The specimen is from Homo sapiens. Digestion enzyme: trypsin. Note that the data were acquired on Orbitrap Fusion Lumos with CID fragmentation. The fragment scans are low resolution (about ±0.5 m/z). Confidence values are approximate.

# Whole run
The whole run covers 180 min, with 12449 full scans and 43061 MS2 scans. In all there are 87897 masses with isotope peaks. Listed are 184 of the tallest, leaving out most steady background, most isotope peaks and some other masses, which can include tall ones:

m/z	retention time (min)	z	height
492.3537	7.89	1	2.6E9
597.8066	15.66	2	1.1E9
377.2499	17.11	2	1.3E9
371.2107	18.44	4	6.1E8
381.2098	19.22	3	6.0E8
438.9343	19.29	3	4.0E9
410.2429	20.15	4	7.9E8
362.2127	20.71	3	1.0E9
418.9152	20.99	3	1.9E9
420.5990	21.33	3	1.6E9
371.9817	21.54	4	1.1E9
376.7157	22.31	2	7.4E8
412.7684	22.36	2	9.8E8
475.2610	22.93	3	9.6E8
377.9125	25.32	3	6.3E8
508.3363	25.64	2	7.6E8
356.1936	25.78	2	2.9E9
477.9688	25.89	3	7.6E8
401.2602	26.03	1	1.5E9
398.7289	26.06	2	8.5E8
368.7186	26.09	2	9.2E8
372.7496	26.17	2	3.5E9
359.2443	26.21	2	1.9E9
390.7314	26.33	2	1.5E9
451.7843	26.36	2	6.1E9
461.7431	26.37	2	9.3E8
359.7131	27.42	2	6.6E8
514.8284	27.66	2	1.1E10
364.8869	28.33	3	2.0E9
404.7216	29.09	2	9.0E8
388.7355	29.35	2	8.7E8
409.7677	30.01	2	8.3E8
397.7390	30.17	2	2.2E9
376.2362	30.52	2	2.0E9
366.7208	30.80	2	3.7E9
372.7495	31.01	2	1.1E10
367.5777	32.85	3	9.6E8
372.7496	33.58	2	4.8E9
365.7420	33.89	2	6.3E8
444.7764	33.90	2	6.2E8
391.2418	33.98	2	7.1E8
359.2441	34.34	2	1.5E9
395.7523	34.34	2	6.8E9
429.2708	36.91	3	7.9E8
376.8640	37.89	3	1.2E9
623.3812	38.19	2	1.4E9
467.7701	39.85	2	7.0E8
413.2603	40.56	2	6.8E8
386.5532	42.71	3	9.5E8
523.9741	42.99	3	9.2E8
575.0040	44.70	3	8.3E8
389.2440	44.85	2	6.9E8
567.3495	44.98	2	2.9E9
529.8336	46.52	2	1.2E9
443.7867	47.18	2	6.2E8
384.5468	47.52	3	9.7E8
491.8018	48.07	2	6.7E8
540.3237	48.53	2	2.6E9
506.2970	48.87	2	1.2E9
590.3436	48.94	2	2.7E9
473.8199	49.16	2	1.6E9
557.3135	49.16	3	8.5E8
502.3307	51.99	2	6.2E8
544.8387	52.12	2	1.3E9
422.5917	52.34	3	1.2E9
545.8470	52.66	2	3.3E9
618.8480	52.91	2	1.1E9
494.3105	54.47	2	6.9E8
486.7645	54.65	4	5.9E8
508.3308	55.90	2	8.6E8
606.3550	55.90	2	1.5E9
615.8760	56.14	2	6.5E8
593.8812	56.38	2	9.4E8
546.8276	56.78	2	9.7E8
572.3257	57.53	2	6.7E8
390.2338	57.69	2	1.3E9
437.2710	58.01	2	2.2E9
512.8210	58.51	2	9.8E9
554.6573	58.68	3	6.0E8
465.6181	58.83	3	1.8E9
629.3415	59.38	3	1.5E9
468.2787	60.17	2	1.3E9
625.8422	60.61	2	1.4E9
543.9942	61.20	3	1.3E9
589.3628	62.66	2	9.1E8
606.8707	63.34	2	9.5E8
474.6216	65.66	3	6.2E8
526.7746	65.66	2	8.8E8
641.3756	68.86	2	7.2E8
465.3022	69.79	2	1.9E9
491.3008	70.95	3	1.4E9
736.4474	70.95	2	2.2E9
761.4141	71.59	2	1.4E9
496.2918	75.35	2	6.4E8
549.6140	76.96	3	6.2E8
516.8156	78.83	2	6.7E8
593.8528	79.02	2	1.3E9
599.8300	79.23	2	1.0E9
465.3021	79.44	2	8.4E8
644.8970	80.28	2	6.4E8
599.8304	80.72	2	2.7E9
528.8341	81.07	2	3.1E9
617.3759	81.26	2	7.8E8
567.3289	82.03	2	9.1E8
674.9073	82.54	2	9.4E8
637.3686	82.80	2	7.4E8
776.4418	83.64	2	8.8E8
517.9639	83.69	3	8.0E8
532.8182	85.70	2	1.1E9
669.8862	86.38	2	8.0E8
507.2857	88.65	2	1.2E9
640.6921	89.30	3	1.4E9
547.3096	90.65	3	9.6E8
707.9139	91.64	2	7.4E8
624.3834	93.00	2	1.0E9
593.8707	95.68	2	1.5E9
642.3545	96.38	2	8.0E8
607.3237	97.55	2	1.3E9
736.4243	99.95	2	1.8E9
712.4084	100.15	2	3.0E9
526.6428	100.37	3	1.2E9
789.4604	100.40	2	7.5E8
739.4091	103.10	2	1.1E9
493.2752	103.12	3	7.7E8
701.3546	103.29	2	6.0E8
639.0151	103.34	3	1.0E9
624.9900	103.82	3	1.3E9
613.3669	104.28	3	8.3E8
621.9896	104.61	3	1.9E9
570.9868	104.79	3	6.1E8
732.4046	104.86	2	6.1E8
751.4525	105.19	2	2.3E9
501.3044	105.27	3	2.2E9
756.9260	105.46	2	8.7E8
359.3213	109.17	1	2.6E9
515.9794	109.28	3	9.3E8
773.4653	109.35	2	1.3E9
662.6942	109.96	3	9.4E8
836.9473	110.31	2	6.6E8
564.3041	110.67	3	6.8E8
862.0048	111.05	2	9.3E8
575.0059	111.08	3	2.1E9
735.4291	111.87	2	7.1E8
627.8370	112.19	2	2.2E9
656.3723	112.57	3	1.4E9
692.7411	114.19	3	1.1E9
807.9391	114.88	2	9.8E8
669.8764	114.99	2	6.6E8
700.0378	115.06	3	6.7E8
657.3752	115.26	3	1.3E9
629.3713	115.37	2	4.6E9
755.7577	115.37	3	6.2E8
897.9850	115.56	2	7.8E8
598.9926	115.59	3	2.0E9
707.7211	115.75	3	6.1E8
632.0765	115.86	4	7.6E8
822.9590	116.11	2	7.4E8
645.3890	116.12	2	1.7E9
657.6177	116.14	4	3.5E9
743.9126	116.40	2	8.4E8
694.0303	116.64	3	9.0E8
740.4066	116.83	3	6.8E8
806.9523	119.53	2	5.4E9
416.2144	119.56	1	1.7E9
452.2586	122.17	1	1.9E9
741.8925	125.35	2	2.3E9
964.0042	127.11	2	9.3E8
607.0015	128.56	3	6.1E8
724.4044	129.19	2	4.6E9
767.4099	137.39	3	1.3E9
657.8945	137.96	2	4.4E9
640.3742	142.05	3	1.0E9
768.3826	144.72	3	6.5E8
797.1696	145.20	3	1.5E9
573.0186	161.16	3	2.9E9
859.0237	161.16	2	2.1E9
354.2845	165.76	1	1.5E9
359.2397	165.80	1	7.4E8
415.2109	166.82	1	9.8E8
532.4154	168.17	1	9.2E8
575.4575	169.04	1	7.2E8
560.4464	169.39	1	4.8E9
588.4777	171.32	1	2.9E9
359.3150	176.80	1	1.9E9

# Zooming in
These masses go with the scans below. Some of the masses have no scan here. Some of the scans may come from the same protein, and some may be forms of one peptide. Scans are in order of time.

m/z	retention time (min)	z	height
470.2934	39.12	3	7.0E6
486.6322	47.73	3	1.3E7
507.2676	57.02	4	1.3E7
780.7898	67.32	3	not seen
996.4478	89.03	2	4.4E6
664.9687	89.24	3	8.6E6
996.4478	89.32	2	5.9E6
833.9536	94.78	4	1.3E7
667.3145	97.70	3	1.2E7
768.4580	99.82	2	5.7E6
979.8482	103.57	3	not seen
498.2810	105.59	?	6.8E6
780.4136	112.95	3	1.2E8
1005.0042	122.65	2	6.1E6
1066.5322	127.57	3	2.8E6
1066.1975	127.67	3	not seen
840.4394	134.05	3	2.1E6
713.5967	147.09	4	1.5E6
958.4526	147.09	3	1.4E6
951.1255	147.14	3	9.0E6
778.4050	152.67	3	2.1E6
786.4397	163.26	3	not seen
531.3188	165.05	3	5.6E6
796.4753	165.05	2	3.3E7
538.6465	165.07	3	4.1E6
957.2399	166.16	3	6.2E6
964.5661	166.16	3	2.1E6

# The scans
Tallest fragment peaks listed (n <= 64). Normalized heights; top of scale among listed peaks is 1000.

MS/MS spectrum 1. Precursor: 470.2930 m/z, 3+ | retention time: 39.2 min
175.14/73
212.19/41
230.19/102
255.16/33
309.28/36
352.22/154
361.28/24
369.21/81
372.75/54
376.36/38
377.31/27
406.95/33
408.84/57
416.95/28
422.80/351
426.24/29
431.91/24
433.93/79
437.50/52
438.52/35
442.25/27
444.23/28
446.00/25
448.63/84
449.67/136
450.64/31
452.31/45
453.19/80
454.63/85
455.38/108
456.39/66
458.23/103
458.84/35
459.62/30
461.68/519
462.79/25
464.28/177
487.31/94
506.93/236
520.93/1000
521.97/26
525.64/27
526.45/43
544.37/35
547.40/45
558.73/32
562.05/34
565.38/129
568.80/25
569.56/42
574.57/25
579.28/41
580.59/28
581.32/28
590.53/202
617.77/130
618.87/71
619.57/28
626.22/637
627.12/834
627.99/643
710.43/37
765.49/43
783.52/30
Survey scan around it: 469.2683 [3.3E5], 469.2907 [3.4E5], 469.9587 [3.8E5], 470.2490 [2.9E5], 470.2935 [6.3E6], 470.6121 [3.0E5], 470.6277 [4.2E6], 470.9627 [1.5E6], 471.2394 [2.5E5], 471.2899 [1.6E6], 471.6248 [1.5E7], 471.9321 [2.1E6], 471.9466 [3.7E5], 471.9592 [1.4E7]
Potential peptides: {"[TMT6plex]-GAEK[TMT6plex]PVPPR": "high"}
Peaks accounted for: 520.93 is b6 2+, 461.68 is y6 2+, 422.80 is b4 2+, 464.28 is precursor-H2O 3+, 352.22 is y3-NH3, 617.77 is b8 2+, 565.38 is y5, 487.31 is b3, 369.21 is y3, 175.14 is y1, 526.45 is y7 2+, 562.05 is y8 2+

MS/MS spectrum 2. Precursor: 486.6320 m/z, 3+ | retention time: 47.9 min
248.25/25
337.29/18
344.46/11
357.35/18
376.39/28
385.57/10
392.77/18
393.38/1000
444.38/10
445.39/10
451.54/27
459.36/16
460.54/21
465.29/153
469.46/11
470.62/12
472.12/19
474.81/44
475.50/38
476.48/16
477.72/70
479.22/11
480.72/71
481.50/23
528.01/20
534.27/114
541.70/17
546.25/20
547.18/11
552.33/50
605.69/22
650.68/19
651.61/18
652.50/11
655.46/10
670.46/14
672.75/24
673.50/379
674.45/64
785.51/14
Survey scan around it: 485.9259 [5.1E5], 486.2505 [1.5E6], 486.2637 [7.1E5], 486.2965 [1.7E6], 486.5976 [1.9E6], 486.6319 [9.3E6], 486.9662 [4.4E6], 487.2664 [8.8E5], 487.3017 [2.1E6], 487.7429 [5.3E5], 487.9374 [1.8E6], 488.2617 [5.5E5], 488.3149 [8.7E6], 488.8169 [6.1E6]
Potential peptides: {"[TMT6plex]-RGGGIDPTVK[TMT6plex]": "fairly high"}
Peaks accounted for: 393.38 is b6 2+, 673.50 is y4, 674.45 is y4 M+1, 475.50 is y2, 376.39 is y1, 451.54 is y6 2+, 528.01 is y9-H2O 2+, 476.48 is y2 M+1

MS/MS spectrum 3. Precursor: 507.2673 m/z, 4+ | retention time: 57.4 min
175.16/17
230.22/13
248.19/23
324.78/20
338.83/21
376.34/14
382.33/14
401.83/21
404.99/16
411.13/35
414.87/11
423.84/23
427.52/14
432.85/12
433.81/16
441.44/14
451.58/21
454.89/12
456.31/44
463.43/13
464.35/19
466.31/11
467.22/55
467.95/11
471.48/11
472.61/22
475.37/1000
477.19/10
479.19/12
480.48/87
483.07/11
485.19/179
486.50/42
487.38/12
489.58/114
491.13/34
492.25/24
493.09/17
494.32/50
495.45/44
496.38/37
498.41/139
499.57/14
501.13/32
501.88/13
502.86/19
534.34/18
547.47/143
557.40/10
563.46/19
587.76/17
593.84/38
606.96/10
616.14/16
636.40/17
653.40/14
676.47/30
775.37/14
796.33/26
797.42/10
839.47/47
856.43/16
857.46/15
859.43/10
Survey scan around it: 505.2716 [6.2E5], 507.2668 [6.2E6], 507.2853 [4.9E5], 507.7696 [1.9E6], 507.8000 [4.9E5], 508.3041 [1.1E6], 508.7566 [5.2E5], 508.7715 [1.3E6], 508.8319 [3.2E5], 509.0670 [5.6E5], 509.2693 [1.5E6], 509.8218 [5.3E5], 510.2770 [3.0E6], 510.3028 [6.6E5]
Potential peptides: {"[TMT6plex]-MEWSGIC[Carbamidomethyl]TTQQVK[TMT6plex]": "fairly high"}
Peaks accounted for: 475.37 is y2, 547.47 is y7 2+ or b7 2+, 676.47 is b3

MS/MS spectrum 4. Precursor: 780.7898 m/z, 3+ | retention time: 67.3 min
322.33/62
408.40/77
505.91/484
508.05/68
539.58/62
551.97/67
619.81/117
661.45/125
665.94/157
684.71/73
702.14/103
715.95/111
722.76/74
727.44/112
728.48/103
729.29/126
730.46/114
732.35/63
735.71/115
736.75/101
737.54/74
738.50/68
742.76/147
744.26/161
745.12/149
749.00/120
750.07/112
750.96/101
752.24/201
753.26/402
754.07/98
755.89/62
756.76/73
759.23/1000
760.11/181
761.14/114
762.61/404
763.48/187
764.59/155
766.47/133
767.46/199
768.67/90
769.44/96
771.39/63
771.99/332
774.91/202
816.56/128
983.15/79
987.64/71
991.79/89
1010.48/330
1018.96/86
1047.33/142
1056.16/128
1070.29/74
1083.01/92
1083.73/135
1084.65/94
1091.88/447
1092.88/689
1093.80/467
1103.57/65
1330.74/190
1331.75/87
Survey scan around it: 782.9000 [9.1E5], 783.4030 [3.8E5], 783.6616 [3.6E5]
Potential peptides: {"[TMT6plex]-EK[TMT6plex]QEEIDNYK[TMT6plex]K[TMT6plex]": "high"}
Peaks accounted for: 505.91 is y4 2+, 1010.48 is y4, 774.91 is precursor-H2O 3+, 1330.74 is b7, 665.94 is b7 2+, 816.56 is a3, 661.45 is y10 3+, 749.00 is y8 2+, 619.81 is y6 2+, 991.79 is y10 2+, 1331.75 is b7 M+1, 722.76 is b8 2+, 684.71 is y7 2+, 551.97 is b5 2+

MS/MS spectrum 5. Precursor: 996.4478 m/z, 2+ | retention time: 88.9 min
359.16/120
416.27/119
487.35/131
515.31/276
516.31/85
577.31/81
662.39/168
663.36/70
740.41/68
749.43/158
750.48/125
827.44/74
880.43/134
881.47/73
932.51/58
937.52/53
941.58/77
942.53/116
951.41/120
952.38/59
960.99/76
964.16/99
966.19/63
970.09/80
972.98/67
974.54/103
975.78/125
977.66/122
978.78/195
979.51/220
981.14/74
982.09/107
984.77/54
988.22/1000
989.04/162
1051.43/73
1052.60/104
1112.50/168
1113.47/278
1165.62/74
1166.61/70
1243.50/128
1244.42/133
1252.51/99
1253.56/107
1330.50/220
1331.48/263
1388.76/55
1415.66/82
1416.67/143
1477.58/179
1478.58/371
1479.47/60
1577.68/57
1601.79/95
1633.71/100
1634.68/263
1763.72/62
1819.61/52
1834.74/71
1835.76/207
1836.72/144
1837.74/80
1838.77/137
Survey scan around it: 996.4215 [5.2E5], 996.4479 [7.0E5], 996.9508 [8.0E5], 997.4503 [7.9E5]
Potential peptides: {"[TMT6plex]-EGVFSMGNNSYGQC[Carbamidomethyl]GR": "high"}
Peaks accounted for: 515.31 is b3, 1330.50 is y12, 1477.58 is y13, 662.39 is b4, 1112.50 is y10, 749.43 is b5, 880.43 is b6, 487.35 is a3, 1243.50 is y11, 359.16 is b1, 416.27 is b2, 1633.71 is y15, 1252.51 is b10, 516.31 is b3 M+1, 1415.66 is b11, 577.31 is y5, 941.58 is y8, 1165.62 is b9, 827.44 is y7, 881.47 is b6 M+1, 1051.43 is b8, 663.36 is b4 M+1, 740.41 is y6, 937.52 is b7

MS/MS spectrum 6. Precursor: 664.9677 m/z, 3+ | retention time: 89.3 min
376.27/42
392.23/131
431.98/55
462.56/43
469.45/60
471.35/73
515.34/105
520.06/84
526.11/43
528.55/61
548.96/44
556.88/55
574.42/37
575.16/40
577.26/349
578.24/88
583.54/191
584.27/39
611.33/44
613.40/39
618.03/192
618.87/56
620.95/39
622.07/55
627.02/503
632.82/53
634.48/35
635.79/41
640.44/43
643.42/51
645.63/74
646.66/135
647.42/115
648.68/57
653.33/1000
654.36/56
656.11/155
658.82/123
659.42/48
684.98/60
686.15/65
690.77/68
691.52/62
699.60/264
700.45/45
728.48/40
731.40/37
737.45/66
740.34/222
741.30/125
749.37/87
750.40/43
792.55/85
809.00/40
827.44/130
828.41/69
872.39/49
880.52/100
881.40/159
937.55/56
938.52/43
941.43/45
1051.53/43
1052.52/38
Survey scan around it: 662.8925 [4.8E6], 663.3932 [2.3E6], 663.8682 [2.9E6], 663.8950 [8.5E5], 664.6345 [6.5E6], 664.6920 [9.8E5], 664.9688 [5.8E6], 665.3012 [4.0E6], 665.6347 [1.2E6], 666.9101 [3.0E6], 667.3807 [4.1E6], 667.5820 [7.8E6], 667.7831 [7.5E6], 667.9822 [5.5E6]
Potential peptides: {"[TMT6plex]-EGVFSMGNNSYGQC[Carbamidomethyl]GR at M+1": "high"}
Peaks accounted for: 627.02 is b10 2+, 577.26 is y5, 699.60 is b11-H2O 2+, 740.34 is y6, 618.03 is b10-H2O 2+, 583.54 is b9 2+, 392.23 is y3, 827.44 is y7, 741.30 is y6 M+1, 658.82 is precursor-H2O 3+, 515.34 is b3, 880.52 is b6, 578.24 is y5 M+1, 749.37 is b5, 471.35 is y8 2+, 828.41 is y7 M+1, 937.55 is b7, 556.88 is y10 2+, 941.43 is y8, 1051.53 is b8, 750.40 is b5 M+1, 938.52 is b7 M+1, 731.40 is b5-H2O

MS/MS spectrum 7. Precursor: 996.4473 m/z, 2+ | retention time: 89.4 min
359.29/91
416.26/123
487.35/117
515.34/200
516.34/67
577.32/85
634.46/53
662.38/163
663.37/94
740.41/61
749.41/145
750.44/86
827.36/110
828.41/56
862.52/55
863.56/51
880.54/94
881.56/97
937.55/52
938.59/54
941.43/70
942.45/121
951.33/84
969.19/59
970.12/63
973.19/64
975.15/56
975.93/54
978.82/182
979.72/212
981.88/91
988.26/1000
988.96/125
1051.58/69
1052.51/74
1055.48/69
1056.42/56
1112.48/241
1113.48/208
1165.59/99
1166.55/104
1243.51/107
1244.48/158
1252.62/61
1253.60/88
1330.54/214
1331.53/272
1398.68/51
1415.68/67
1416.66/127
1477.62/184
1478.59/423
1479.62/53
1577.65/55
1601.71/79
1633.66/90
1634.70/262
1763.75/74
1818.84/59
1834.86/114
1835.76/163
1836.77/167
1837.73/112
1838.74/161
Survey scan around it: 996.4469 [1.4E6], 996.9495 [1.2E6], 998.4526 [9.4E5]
Same precursor as scan 5. The peaks in common include that scan's y6, y7, y8, y10, y11, y12, y13 and y15.
Potential peptides: {"[TMT6plex]-EGVFSMGNNSYGQC[Carbamidomethyl]GR": "high"}
Peaks accounted for: 1112.48 is y10, 1330.54 is y12, 1113.48 is y10 M+1, 515.34 is b3, 1477.62 is y13, 662.38 is b4, 749.41 is b5, 416.26 is b2, 487.35 is a3, 827.36 is y7, 1243.51 is y11, 1165.59 is b9, 880.54 is b6, 359.29 is b1, 1633.66 is y15, 750.44 is b5 M+1, 577.32 is y5, 941.43 is y8, 1051.58 is b8, 1055.48 is y9, 516.34 is b3 M+1, 1415.68 is b11, 1252.62 is b10, 740.41 is y6, 828.41 is y7 M+1, 1056.42 is y9 M+1, 862.52 is b6-H2O, 634.46 is a4, 937.55 is b7, 1398.68 is b11-NH3

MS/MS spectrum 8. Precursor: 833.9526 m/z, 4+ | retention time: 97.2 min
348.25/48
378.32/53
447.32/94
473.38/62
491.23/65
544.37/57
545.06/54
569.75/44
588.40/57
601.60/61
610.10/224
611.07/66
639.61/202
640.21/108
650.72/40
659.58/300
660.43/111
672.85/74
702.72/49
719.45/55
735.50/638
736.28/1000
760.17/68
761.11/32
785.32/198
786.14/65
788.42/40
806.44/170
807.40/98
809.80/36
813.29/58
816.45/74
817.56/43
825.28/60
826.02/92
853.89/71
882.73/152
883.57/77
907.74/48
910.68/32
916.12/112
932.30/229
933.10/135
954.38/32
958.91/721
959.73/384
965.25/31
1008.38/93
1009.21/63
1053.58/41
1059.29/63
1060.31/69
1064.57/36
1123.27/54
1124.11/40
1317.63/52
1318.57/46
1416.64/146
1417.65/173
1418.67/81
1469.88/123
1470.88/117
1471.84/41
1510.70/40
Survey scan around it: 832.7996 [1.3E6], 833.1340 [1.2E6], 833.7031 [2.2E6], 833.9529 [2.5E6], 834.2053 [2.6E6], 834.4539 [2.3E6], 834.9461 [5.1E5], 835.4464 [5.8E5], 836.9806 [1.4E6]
Potential peptides: {"[TMT6plex]-ENDMSPSNNVVPIHVPPTTENK[TMT6plex]PK[TMT6plex] at M+1": "medium", "[TMT6plex]-ENDMSPSNN[Deamidated]VVPIHVPPTTENK[TMT6plex]PK[TMT6plex]": "very low"}
Peaks accounted for, assuming the first: 958.91 is y13 2+, 735.50 is y9 2+, 659.58 is b10 2+, 932.30 is b15 2+, 610.10 is b9 2+, 639.61 is y13 3+, 785.32 is y10 2+, 806.44 is b5, 882.73 is b14 2+, 1416.64 is b11, 1469.88 is y9, 1470.88 is y9 M+1, 807.40 is b5 M+1, 1008.38 is y14 2+, 588.40 is b3, 719.45 is b4, 1317.63 is b10, 1318.57 is b10 M+1, 788.42 is b5-H2O

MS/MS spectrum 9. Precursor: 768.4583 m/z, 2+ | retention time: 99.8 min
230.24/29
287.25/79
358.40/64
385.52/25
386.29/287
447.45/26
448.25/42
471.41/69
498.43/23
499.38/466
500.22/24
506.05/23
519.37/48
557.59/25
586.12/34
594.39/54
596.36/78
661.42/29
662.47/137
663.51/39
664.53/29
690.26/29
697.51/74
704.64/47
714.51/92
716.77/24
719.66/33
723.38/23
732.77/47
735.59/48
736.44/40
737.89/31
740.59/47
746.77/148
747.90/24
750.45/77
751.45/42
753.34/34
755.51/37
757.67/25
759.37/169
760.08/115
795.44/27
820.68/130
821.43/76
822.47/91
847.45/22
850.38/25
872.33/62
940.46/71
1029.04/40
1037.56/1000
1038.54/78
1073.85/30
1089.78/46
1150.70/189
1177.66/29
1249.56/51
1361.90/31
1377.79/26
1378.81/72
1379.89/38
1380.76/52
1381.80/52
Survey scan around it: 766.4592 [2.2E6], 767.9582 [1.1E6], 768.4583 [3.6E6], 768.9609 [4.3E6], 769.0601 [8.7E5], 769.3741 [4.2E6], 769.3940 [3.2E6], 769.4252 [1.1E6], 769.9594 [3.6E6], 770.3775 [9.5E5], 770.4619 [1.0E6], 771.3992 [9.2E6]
Potential peptides: {"[TMT6plex]-GVIPPEVGNVAVR": "high"}
Peaks accounted for: 1037.56 is y10, 499.38 is b3, 386.29 is b2, 1150.70 is y11, 759.37 is precursor-H2O 2+, 714.51 is y7, 822.47 is b6, 287.25 is b1, 596.36 is b4, 1038.54 is y10 M+1, 697.51 is y7-NH3, 940.46 is y9, 471.41 is a3, 519.37 is y10 2+, 1361.90 is b12, 500.22 is b3 M+1

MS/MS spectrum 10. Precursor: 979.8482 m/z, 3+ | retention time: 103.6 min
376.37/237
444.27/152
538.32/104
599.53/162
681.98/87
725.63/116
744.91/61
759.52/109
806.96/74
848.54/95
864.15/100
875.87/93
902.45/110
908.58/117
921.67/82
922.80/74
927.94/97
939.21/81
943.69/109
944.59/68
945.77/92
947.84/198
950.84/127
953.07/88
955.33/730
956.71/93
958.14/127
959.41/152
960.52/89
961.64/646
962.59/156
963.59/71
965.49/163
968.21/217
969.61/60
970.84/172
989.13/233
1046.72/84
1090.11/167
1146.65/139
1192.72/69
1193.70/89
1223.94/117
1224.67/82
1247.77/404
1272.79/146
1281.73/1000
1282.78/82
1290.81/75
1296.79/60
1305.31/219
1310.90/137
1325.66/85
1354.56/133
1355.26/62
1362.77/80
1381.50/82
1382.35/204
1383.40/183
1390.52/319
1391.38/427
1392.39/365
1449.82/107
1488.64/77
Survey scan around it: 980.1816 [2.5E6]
Potential peptides: {"[TMT6plex]-VDTTLSDSYNYSGTENLK[TMT6plex]DK[TMT6plex]": "high"}
Peaks accounted for: 1281.73 is b19 2+, 961.64 is y4, 1247.77 is y18 2+, 376.37 is y1, 989.13 is y13 2+ or b16 2+, 1305.31 is y19 2+, 1090.11 is y15 2+, 962.59 is y4 M+1, 444.27 is b2, 1272.79 is b19-H2O 2+, 1146.65 is y16 2+, 725.63 is y9 2+, 759.52 is b5, 943.69 is y4-H2O or b7-H2O, 1449.82 is y9, 538.32 is y5 2+ or y10 3+, 864.15 is y11 2+, 848.54 is y3, 945.77 is y12 2+, 681.98 is y8 2+, 1325.66 is b10, 1046.72 is y14 2+, 1362.77 is y8, 1488.64 is b11, 806.96 is y10 2+, 744.91 is b11 2+

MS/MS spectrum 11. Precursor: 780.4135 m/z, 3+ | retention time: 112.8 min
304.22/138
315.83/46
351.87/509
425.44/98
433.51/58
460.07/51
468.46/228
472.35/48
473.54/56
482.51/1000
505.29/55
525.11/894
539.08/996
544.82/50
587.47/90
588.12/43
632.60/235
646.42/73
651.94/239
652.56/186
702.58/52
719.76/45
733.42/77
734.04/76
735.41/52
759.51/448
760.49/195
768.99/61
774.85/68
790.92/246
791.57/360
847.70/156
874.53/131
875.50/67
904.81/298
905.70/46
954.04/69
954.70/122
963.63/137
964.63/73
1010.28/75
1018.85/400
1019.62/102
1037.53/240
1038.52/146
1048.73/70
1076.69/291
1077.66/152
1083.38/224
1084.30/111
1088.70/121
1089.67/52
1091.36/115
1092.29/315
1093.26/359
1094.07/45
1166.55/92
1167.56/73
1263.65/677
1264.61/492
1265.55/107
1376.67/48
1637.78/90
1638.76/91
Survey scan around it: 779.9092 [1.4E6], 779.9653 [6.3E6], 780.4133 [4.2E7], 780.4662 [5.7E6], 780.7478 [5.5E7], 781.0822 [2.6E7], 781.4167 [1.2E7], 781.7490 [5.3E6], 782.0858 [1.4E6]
Potential peptides: {"[TMT6plex]-K[TMT6plex]DFNLPEYDLNVEER": "high"}
Peaks accounted for: 482.51 is b4 2+, 539.08 is b5 2+, 1263.65 is y10, 351.87 is b2 2+, 1264.61 is y10 M+1, 759.51 is y6, 1018.85 is b13 2+, 904.81 is b11 2+, 1076.69 is b5, 790.92 is b9 2+, 1037.53 is y8, 651.94 is b7 2+, 632.60 is y10 2+, 1083.38 is b14 2+, 760.49 is y6 M+1, 847.70 is b10 2+, 1077.66 is b5 M+1, 1038.52 is y8 M+1, 304.22 is y2, 963.63 is b4, 874.53 is y7, 425.44 is b3 2+, 1166.55 is y9, 1638.76 is y13 M+1, 1637.78 is y13, 587.47 is b1, 733.42 is b8 2+, 646.42 is y5, 964.63 is b4 M+1, 1167.56 is y9 M+1, 1048.73 is a5, 954.04 is b12 2+, 875.50 is y7 M+1, 702.58 is b2, 1376.67 is y11

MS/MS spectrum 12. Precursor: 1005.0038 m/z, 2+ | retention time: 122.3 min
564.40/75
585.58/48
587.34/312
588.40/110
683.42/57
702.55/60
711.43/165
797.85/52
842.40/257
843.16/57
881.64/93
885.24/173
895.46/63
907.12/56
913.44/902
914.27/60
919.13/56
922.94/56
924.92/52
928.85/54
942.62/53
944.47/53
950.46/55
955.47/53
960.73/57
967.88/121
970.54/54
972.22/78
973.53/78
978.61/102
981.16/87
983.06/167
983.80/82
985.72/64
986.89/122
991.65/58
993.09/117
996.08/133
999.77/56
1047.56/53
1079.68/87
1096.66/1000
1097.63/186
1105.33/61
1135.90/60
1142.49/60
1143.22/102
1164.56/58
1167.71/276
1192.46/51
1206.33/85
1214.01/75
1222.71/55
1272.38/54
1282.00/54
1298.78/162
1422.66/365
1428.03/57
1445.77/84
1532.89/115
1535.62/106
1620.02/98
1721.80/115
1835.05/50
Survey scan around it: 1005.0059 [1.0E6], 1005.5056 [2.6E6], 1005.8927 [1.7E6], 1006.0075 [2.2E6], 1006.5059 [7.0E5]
Potential peptides: {"[TMT6plex]-C[Carbamidomethyl]SSFMAPPVTDLGELR": "high"}
Peaks accounted for: 1096.66 is y10, 913.44 is b6, 1422.66 is b11, 587.34 is y5, 1167.71 is y11, 842.40 is b5, 1097.63 is y10 M+1, 711.43 is b4, 1298.78 is y12, 996.08 is precursor-H2O 2+, 1721.80 is b14, 1532.89 is y14, 588.40 is y5 M+1, 1620.02 is y15, 1445.77 is y13, 564.40 is b3, 895.46 is b6-H2O, 914.27 is b6 M+1, 702.55 is y6, 683.42 is a4, 1835.05 is b15

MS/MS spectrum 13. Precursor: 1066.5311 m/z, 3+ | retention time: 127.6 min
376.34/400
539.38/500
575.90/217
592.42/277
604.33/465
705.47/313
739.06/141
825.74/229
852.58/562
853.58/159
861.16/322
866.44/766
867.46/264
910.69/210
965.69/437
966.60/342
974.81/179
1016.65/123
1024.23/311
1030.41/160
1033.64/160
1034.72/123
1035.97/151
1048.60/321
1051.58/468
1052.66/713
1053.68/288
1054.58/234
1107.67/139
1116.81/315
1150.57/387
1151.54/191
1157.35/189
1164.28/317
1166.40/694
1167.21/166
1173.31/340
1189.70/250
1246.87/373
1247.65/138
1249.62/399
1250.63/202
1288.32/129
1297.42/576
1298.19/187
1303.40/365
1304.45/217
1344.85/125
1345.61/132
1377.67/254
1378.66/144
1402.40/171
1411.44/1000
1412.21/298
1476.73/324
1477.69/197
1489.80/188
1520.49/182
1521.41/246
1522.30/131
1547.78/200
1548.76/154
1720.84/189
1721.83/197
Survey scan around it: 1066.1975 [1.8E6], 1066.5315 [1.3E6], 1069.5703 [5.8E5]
Potential peptides: {"[TMT6plex]-MQDFDGQVVQVAC[Carbamidomethyl]GQDHSLFLTDK[TMT6plex] at M+1": "high"}
Peaks accounted for: 1411.44 is b23 2+, 866.44 is b5, 1052.66 is y7, 1166.40 is y19 2+, 1297.42 is y21 2+, 852.58 is y5, 1051.58 is b7, 604.33 is b3, 965.69 is y6, 376.34 is y1, 1249.62 is b9, 1150.57 is b8, 1246.87 is b20 2+, 1303.40 is b21 2+, 966.60 is y6 M+1, 1173.31 is b19 2+, 1476.73 is b11, 861.16 is y13 2+, 1164.28 is b19-H2O 2+, 1116.81 is b18 2+, 705.47 is y4, 1024.23 is y16 2+, 1053.68 is y7 M+1, 592.42 is y3, 867.46 is b5 M+1, 1377.67 is b10, 1189.70 is y8, 825.74 is y12 2+, 575.90 is b8 2+, 910.69 is y14 2+, 1250.63 is b9 M+1, 1547.78 is b12, 1477.69 is b11 M+1, 1721.83 is y13 M+1, 1151.54 is b8 M+1, 1720.84 is y13, 1157.35 is y19-H2O 2+, 1489.80 is y11, 974.81 is y15 2+, 1402.40 is b23-H2O 2+, 853.58 is y5 M+1, 1548.76 is b12 M+1, 1378.66 is b10 M+1, 739.06 is b11 2+, 1107.67 is b18-H2O 2+, 1288.32 is y21-H2O 2+, 1344.85 is b22-H2O 2+

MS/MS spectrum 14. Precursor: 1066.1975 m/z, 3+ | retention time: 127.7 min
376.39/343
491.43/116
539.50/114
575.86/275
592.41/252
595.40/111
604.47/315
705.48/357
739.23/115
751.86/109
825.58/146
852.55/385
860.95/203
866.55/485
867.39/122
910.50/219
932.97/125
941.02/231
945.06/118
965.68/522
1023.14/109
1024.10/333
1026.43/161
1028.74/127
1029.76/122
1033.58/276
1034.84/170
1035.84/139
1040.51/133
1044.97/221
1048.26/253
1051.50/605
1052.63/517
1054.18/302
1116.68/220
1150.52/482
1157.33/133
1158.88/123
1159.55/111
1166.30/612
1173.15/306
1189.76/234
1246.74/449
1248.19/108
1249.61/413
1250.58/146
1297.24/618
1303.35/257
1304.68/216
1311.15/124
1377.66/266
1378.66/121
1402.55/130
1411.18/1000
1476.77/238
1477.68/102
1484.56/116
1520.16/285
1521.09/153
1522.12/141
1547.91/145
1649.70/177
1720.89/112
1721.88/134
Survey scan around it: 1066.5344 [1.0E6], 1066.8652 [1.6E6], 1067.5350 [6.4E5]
Potential peptides: {"[TMT6plex]-MQDFDGQVVQVAC[Carbamidomethyl]GQDHSLFLTDK[TMT6plex]": "high"}
Peaks accounted for: 1411.18 is b23 2+, 1297.24 is y21 2+, 1166.30 is y19 2+, 1051.50 is b7, 965.68 is y6, 1052.63 is y7, 866.55 is b5, 1150.52 is b8, 1246.74 is b20 2+, 1249.61 is b9, 852.55 is y5, 705.48 is y4, 376.39 is y1, 1024.10 is y16 2+, 604.47 is b3, 1173.15 is b19 2+, 1033.58 is b7-H2O, 575.86 is b8 2+, 1377.66 is b10, 1303.35 is b21 2+, 592.41 is y3, 1476.77 is b11, 1189.76 is y8, 1116.68 is b18 2+, 910.50 is y14 2+, 1304.68 is y9, 860.95 is y13 2+, 1250.58 is b9 M+1, 825.58 is y12 2+, 1547.91 is b12, 1721.88 is y13 M+1, 1157.33 is y19-H2O 2+, 867.39 is b5 M+1, 1378.66 is b10 M+1, 491.43 is y2, 1720.89 is y13, 595.40 is y8 2+, 1477.68 is b11 M+1

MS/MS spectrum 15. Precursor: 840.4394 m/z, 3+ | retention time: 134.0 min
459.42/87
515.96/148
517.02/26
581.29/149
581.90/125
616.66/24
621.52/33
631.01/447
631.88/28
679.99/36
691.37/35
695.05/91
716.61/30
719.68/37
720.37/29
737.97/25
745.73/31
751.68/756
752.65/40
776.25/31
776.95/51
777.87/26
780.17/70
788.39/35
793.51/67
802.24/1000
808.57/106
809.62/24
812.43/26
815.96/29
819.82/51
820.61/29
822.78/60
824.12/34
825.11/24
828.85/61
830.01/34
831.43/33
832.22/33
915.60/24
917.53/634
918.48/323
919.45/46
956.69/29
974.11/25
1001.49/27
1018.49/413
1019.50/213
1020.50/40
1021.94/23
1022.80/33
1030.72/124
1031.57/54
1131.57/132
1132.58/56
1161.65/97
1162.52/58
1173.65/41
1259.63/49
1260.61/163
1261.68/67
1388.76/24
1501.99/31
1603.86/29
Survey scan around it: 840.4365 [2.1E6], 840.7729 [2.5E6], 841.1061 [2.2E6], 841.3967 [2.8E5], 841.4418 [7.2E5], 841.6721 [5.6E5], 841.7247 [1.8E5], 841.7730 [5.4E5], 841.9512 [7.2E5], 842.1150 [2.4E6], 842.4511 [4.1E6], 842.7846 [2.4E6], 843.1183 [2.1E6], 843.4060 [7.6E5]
Potential peptides: {"[TMT6plex]-SSIVEDGLMVQITPETMNGLR": "high"}
Peaks accounted for: 802.24 is y14 2+ or b13 2+, 751.68 is b12 2+, 917.53 is y8 or b7, 1018.49 is y9, 1019.50 is y9 M+1, 1260.61 is b10, 581.29 is b9 2+, 515.96 is b8 2+, 1131.57 is y10, 1030.72 is b8, 1161.65 is b9, 695.05 is b11 2+, 459.42 is y4 or y8 2+, 1261.68 is b10 M+1, 1162.52 is b9 M+1, 1132.58 is y10 M+1, 1031.57 is b8 M+1, 1259.63 is y11, 679.99 is y12 2+, 691.37 is y6, 1501.99 is b12, 1001.49 is y9-NH3, 1388.76 is b11

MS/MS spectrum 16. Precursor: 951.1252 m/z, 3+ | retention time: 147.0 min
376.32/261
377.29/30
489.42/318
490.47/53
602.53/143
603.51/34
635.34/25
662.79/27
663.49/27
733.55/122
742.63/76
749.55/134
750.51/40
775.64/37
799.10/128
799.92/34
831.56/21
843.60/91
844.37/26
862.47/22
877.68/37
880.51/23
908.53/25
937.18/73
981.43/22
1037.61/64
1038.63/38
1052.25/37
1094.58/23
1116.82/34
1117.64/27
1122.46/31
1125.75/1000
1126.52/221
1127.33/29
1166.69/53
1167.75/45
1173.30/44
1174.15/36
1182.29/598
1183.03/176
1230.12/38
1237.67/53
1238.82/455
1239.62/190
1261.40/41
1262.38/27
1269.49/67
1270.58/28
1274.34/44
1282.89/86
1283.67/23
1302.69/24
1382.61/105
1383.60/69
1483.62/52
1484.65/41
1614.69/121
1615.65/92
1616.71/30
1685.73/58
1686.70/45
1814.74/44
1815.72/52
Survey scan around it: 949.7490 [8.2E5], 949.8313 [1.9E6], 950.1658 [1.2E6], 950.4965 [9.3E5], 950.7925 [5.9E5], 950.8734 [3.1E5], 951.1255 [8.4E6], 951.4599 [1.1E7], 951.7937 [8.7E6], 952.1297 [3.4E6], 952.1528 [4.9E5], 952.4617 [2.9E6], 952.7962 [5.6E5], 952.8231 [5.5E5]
Potential peptides: {"[TMT6plex]-GFDDNNDDFLTMAEC[Carbamidomethyl]QFIIK[TMT6plex]": "high"}
Peaks accounted for: 1125.75 is b17 2+, 1182.29 is b18 2+, 1238.82 is b19 2+, 489.42 is y2, 376.32 is y1, 602.53 is y3, 749.55 is y4, 799.10 is b12-H2O 2+, 733.55 is b11-H2O 2+, 1614.69 is b12, 1382.61 is b10, 1615.65 is b12 M+1, 843.60 is b13 2+, 1282.89 is y19 2+, 1383.60 is b10 M+1, 1269.49 is b9, 1685.73 is b13, 1166.69 is y7, 490.47 is y2 M+1, 1237.67 is y8, 1483.62 is b11, 1815.72 is b14 M+1, 1167.75 is y7 M+1, 1686.70 is b13 M+1, 1814.74 is b14, 1484.65 is b11 M+1, 750.51 is y4 M+1, 877.68 is y5, 603.51 is y3 M+1, 1122.46 is b8, 377.29 is y1 M+1, 1270.58 is b9 M+1

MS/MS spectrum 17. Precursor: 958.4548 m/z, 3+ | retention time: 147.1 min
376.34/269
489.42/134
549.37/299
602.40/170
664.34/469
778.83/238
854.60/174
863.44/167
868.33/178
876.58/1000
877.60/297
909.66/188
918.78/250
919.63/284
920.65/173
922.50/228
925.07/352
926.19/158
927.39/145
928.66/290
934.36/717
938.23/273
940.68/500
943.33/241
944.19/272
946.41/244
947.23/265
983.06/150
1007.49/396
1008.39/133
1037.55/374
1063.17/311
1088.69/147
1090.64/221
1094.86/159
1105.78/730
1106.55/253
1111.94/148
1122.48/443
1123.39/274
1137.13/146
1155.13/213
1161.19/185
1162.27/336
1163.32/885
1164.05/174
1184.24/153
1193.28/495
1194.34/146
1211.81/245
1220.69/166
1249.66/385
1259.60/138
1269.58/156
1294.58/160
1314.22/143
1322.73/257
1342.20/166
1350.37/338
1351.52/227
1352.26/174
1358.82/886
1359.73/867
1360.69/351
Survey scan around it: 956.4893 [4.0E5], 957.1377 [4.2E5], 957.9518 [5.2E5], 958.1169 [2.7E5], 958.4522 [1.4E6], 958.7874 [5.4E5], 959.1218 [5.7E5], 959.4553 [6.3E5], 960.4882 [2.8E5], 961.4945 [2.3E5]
Against scan 16, this peptide measures about 21.99 Da heavier. Recurring here: that scan's b8, b9, y1, y2, y3 and y5. Moved by the same mass, divided by the ion's charge: scan 16's b18 2+ to 1193.28, b19 2+ to 1249.66, y8 to 1259.60.
Potential peptides: {"[TMT6plex]-GFDDNNDDFLTMAEC[Carbamidomethyl]QFIIK[TMT6plex] + a sodium ion in place of a proton (+21.982 Da) (site open)": "fairly high"}
Peaks accounted for: 876.58 is y12 2+, 1163.32 is y17 2+, 1105.78 is y16 2+, 934.36 is y13 2+, 1193.28 is b18 2+, 664.34 is b4, 1122.48 is b8, 1007.49 is b7, 1249.66 is b19 2+, 1037.55 is y6, 1063.17 is b16 2+, 549.37 is b3, 877.60 is y5, 1123.39 is b8 M+1, 376.34 is y1, 602.40 is y3, 1220.69 is y18 2+, 1294.58 is y19 2+, 1269.58 is b9, 1184.24 is b18-H2O 2+, 1259.60 is y8, 489.42 is y2, 1008.39 is b7 M+1

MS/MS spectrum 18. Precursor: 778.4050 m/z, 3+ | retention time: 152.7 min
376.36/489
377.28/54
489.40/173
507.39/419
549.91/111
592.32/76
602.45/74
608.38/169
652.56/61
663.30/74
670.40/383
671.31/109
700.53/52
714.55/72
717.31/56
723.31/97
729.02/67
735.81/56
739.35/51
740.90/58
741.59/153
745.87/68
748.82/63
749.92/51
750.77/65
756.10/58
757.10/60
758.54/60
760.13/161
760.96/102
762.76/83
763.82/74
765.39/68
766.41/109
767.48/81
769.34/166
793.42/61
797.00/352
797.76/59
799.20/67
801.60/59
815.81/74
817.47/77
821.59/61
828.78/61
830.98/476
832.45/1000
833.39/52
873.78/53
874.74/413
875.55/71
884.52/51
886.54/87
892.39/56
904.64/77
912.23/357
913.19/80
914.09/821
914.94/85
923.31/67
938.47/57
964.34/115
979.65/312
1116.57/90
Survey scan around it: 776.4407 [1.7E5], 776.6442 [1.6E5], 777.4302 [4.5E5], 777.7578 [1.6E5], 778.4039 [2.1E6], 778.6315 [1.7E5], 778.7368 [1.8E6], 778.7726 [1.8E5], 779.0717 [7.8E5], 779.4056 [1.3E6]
Potential peptides: {"[TMT6plex]-LEDLSESIVN[Deamidated]DFAYMK[TMT6plex]": "fairly high"}
Peaks accounted for: 832.45 is b13 2+, 914.09 is b14 2+, 376.36 is y1, 507.39 is y2, 670.40 is y3, 797.00 is b12 2+, 979.65 is b15 2+, 489.40 is y2-H2O, 608.38 is b9 2+, 741.59 is y4, 549.91 is b8-H2O 2+, 671.31 is y3 M+1, 723.31 is b11 2+, 1116.57 is b8, 817.47 is y12 2+, 377.28 is y1 M+1

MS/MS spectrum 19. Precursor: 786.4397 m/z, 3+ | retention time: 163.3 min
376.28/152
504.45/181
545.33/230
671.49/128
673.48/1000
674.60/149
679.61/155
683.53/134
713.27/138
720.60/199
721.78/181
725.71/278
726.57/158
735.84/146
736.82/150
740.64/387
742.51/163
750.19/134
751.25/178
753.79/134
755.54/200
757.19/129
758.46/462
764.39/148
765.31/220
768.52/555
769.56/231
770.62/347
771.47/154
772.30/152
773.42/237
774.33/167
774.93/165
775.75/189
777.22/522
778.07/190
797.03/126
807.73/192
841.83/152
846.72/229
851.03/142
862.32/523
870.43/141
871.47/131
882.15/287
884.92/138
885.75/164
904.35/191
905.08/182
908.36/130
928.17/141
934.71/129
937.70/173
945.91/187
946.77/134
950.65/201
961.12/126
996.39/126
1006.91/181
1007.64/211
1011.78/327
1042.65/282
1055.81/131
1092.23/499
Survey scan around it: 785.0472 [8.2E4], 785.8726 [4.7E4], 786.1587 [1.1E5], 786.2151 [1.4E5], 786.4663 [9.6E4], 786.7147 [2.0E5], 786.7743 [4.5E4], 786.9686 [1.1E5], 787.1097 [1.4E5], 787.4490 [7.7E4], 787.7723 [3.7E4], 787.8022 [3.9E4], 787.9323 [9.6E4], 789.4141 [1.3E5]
Potential peptides: {"[TMT6plex]-FTVTYTLLNNLQDFLAVR": "low"}
Peaks accounted for: 1092.23 is b17 2+, 1042.65 is b16 2+, 950.65 is b14 2+, 755.54 is b11 2+, 720.60 is y6

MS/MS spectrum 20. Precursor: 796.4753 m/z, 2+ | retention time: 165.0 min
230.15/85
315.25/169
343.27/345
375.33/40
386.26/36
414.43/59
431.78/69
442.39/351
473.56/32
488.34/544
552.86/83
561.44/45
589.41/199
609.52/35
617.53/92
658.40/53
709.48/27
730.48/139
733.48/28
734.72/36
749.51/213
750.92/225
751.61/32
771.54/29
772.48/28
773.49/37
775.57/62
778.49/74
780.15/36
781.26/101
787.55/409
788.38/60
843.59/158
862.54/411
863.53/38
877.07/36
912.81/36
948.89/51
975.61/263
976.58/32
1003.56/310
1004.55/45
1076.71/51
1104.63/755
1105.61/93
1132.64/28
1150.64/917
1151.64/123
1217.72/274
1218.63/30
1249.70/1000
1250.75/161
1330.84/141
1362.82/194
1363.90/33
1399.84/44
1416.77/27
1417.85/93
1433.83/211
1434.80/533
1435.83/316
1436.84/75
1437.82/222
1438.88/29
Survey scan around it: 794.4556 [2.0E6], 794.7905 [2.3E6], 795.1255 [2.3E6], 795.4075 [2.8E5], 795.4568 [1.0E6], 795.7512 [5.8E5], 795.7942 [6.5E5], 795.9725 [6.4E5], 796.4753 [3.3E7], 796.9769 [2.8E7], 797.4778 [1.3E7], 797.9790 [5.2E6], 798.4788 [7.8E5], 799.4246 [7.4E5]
Potential peptides: {"[TMT6plex]-LVFC[Carbamidomethyl]LLELLSR": "high"}
Peaks accounted for: 1249.70 is y10, 1150.64 is y9, 1104.63 is b7, 488.34 is y4, 862.54 is b5, 787.55 is precursor-H2O 2+, 442.39 is b2, 343.27 is b1, 1003.56 is y8, 1217.72 is b8, 975.61 is b6, 749.51 is b4, 589.41 is b3, 315.25 is a1, 1250.75 is y10 M+1, 843.59 is y7, 1330.84 is b9, 730.48 is y6, 1151.64 is y9 M+1, 1417.85 is b10, 1105.61 is b7 M+1, 617.53 is y5, 414.43 is a2, 1076.71 is a7, 561.44 is a3, 1004.55 is y8 M+1, 1399.84 is b10-H2O, 375.33 is y3, 863.53 is b5 M+1, 976.58 is b6 M+1, 1218.63 is b8 M+1, 1132.64 is y9-H2O

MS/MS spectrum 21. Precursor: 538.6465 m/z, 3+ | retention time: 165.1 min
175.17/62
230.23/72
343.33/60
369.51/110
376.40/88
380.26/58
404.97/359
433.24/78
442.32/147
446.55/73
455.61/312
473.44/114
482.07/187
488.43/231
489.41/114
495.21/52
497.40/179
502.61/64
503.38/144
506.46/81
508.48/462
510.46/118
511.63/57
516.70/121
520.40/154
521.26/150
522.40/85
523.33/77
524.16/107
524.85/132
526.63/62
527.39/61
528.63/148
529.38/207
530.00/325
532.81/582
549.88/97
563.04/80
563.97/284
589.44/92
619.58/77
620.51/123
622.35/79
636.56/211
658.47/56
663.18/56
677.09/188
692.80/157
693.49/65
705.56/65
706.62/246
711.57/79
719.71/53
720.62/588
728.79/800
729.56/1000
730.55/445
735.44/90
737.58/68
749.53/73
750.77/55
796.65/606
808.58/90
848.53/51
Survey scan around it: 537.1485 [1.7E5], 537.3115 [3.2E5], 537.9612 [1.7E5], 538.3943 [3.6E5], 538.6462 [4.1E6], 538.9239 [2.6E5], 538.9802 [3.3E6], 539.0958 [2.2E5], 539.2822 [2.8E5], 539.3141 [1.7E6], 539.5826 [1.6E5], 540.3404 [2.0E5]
Potential peptides: {"[TMT6plex]-LVFC[Carbamidomethyl]LLELLSR + a sodium ion in place of a proton (+21.982 Da) (site open)": "low"}
Peaks accounted for: 720.62 is b10 2+, 532.81 is precursor-H2O 3+, 563.97 is b7 2+, 488.43 is y4 or b6 2+, 636.56 is y10 2+, 677.09 is b9 2+, 442.32 is b2, 620.51 is b8 2+, 589.44 is b3, 711.57 is b10-H2O 2+, 622.35 is y5-NH3, 433.24 is y7 2+, 749.53 is b4, 175.17 is y1, 343.33 is b1, 848.53 is y7-NH3

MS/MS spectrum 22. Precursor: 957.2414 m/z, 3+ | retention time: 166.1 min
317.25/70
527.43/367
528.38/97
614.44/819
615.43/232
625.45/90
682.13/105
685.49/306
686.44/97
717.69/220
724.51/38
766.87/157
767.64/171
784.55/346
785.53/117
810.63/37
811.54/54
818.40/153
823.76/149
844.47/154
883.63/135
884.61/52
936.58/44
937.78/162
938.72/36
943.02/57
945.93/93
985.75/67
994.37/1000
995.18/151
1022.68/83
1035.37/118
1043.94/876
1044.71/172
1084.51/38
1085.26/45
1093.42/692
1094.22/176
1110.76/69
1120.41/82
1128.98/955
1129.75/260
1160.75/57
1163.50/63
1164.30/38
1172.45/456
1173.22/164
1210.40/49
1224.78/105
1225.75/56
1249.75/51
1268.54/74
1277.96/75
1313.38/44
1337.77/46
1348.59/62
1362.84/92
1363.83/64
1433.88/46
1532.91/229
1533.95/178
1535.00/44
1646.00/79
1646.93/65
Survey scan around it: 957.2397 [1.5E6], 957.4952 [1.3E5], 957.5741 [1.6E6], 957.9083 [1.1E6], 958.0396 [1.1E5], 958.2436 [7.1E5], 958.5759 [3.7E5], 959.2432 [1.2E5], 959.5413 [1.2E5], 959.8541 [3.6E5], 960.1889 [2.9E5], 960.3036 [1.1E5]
Potential peptides: {"[TMT6plex]-SPPAEVLVNIIAVLNNLVVASPIAAR": "high"}
Peaks accounted for: 994.37 is b17 2+, 1128.98 is b20 2+, 1043.94 is b18 2+, 614.44 is y6, 1093.42 is b19 2+, 1172.45 is b21 2+, 527.43 is y5, 784.55 is y8, 685.49 is y7, 615.43 is y6 M+1, 1532.91 is b13, 717.69 is b12 2+, 1533.95 is b13 M+1, 937.78 is b16 2+, 766.87 is b13 2+, 823.76 is b14 2+, 883.63 is y9, 785.53 is y8 M+1, 682.13 is b11 2+, 1224.78 is y12, 686.44 is y7 M+1, 528.38 is y5 M+1, 1362.84 is b11, 625.45 is b10 2+, 1022.68 is b8, 1646.00 is b14, 1110.76 is y11, 1646.93 is b14 M+1, 1363.83 is b11 M+1, 1163.50 is b21-H2O 2+, 1348.59 is b25 2+, 1225.75 is y12 M+1, 884.61 is y9 M+1, 1249.75 is b10, 1433.88 is b12, 1337.77 is y13, 810.63 is b6

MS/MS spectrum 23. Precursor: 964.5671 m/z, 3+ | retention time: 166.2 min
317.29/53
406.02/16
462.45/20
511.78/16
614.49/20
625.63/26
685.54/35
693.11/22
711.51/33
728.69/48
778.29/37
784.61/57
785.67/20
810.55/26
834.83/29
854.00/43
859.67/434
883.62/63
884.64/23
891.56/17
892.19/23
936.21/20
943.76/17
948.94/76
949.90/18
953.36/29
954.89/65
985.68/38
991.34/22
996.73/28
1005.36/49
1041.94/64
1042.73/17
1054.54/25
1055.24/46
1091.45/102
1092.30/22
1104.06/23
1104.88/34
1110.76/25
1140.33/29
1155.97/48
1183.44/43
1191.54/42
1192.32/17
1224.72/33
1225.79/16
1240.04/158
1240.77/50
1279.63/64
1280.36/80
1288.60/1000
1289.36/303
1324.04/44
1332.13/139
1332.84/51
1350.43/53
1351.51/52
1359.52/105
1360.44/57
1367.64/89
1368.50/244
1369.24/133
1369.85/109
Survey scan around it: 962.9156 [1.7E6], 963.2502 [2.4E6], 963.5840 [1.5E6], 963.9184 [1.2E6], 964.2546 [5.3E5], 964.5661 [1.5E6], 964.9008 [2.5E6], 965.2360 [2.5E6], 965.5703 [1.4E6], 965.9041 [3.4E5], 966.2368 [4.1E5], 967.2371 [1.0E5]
Potential peptides: none found

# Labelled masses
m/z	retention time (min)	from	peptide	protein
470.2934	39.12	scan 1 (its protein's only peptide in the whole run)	[TMT6plex]-GAEK[TMT6plex]PVPPR	NEMP1 (rests on one peptide)
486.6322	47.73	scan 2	[TMT6plex]-RGGGIDPTVK[TMT6plex]	GEMIN5
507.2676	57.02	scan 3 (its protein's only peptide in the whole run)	[TMT6plex]-MEWSGIC[Carbamidomethyl]TTQQVK[TMT6plex]	GTF3C4 (rests on one peptide)
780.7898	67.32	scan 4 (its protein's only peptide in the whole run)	[TMT6plex]-EK[TMT6plex]QEEIDNYK[TMT6plex]K[TMT6plex]	ERC1 (rests on one peptide)
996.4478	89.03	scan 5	[TMT6plex]-EGVFSMGNNSYGQC[Carbamidomethyl]GR	RCC1L
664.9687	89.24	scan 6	[TMT6plex]-EGVFSMGNNSYGQC[Carbamidomethyl]GR at M+1	RCC1L
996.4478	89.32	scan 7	[TMT6plex]-EGVFSMGNNSYGQC[Carbamidomethyl]GR	RCC1L
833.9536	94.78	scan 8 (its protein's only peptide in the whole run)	[TMT6plex]-ENDMSPSNNVVPIHVPPTTENK[TMT6plex]PK[TMT6plex] at M+1 (uncertain)	RAB11A, if the peptide is right (rests on one peptide)
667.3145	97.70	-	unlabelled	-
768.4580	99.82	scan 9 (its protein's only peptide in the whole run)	[TMT6plex]-GVIPPEVGNVAVR	ENGASE (rests on one peptide)
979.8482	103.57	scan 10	[TMT6plex]-VDTTLSDSYNYSGTENLK[TMT6plex]DK[TMT6plex]	ZFYVE16
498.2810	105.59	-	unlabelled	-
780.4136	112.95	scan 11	[TMT6plex]-K[TMT6plex]DFNLPEYDLNVEER	ERBIN
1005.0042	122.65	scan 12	[TMT6plex]-C[Carbamidomethyl]SSFMAPPVTDLGELR	CPOX
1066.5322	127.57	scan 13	[TMT6plex]-MQDFDGQVVQVAC[Carbamidomethyl]GQDHSLFLTDK[TMT6plex] at M+1	RCC1L
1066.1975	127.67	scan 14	[TMT6plex]-MQDFDGQVVQVAC[Carbamidomethyl]GQDHSLFLTDK[TMT6plex]	RCC1L
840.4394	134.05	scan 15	[TMT6plex]-SSIVEDGLMVQITPETMNGLR	ZFYVE16
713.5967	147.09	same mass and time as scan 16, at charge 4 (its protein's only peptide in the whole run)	[TMT6plex]-GFDDNNDDFLTMAEC[Carbamidomethyl]QFIIK[TMT6plex]	ANO10 (rests on one peptide)
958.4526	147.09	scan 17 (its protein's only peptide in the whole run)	[TMT6plex]-GFDDNNDDFLTMAEC[Carbamidomethyl]QFIIK[TMT6plex] + a sodium ion in place of a proton (+21.982 Da) (site open)	ANO10 (rests on one peptide)
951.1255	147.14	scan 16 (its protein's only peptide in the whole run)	[TMT6plex]-GFDDNNDDFLTMAEC[Carbamidomethyl]QFIIK[TMT6plex]	ANO10 (rests on one peptide)
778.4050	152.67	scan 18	[TMT6plex]-LEDLSESIVN[Deamidated]DFAYMK[TMT6plex]	TMED10
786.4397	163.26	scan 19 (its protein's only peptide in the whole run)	[TMT6plex]-FTVTYTLLNNLQDFLAVR (uncertain)	TRAPPC14, if the peptide is right (rests on one peptide)
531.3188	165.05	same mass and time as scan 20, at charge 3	[TMT6plex]-LVFC[Carbamidomethyl]LLELLSR	GEMIN5
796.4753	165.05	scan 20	[TMT6plex]-LVFC[Carbamidomethyl]LLELLSR	GEMIN5
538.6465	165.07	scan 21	[TMT6plex]-LVFC[Carbamidomethyl]LLELLSR with a sodium ion in place of a proton (+21.982 Da) (unlocalised) (only a guess)	GEMIN5, if the peptide is right
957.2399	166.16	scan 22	[TMT6plex]-SPPAEVLVNIIAVLNNLVVASPIAAR	PKP3
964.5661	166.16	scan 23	unlabelled	-

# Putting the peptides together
- Scans 2 and 20: 2 peptides of Gem-associated protein 5 (GEMIN5, Q8TEQ6). These scans cover residues 273-282 and 1119-1129 of its 1508 residues. Scan 21 may belong here too.
- Scans 5, 6, 7, 13 and 14: 2 peptides of RCC1-like G exchanging factor-like protein (RCC1L, Q96I51). These scans cover residues 193-208 and 225-248 of its 464 residues.
- Scans 10 and 15: 2 peptides of Zinc finger FYVE domain-containing protein 16 (ZFYVE16, Q7Z3T8). These scans cover residues 211-230 and 1337-1357 of its 1539 residues.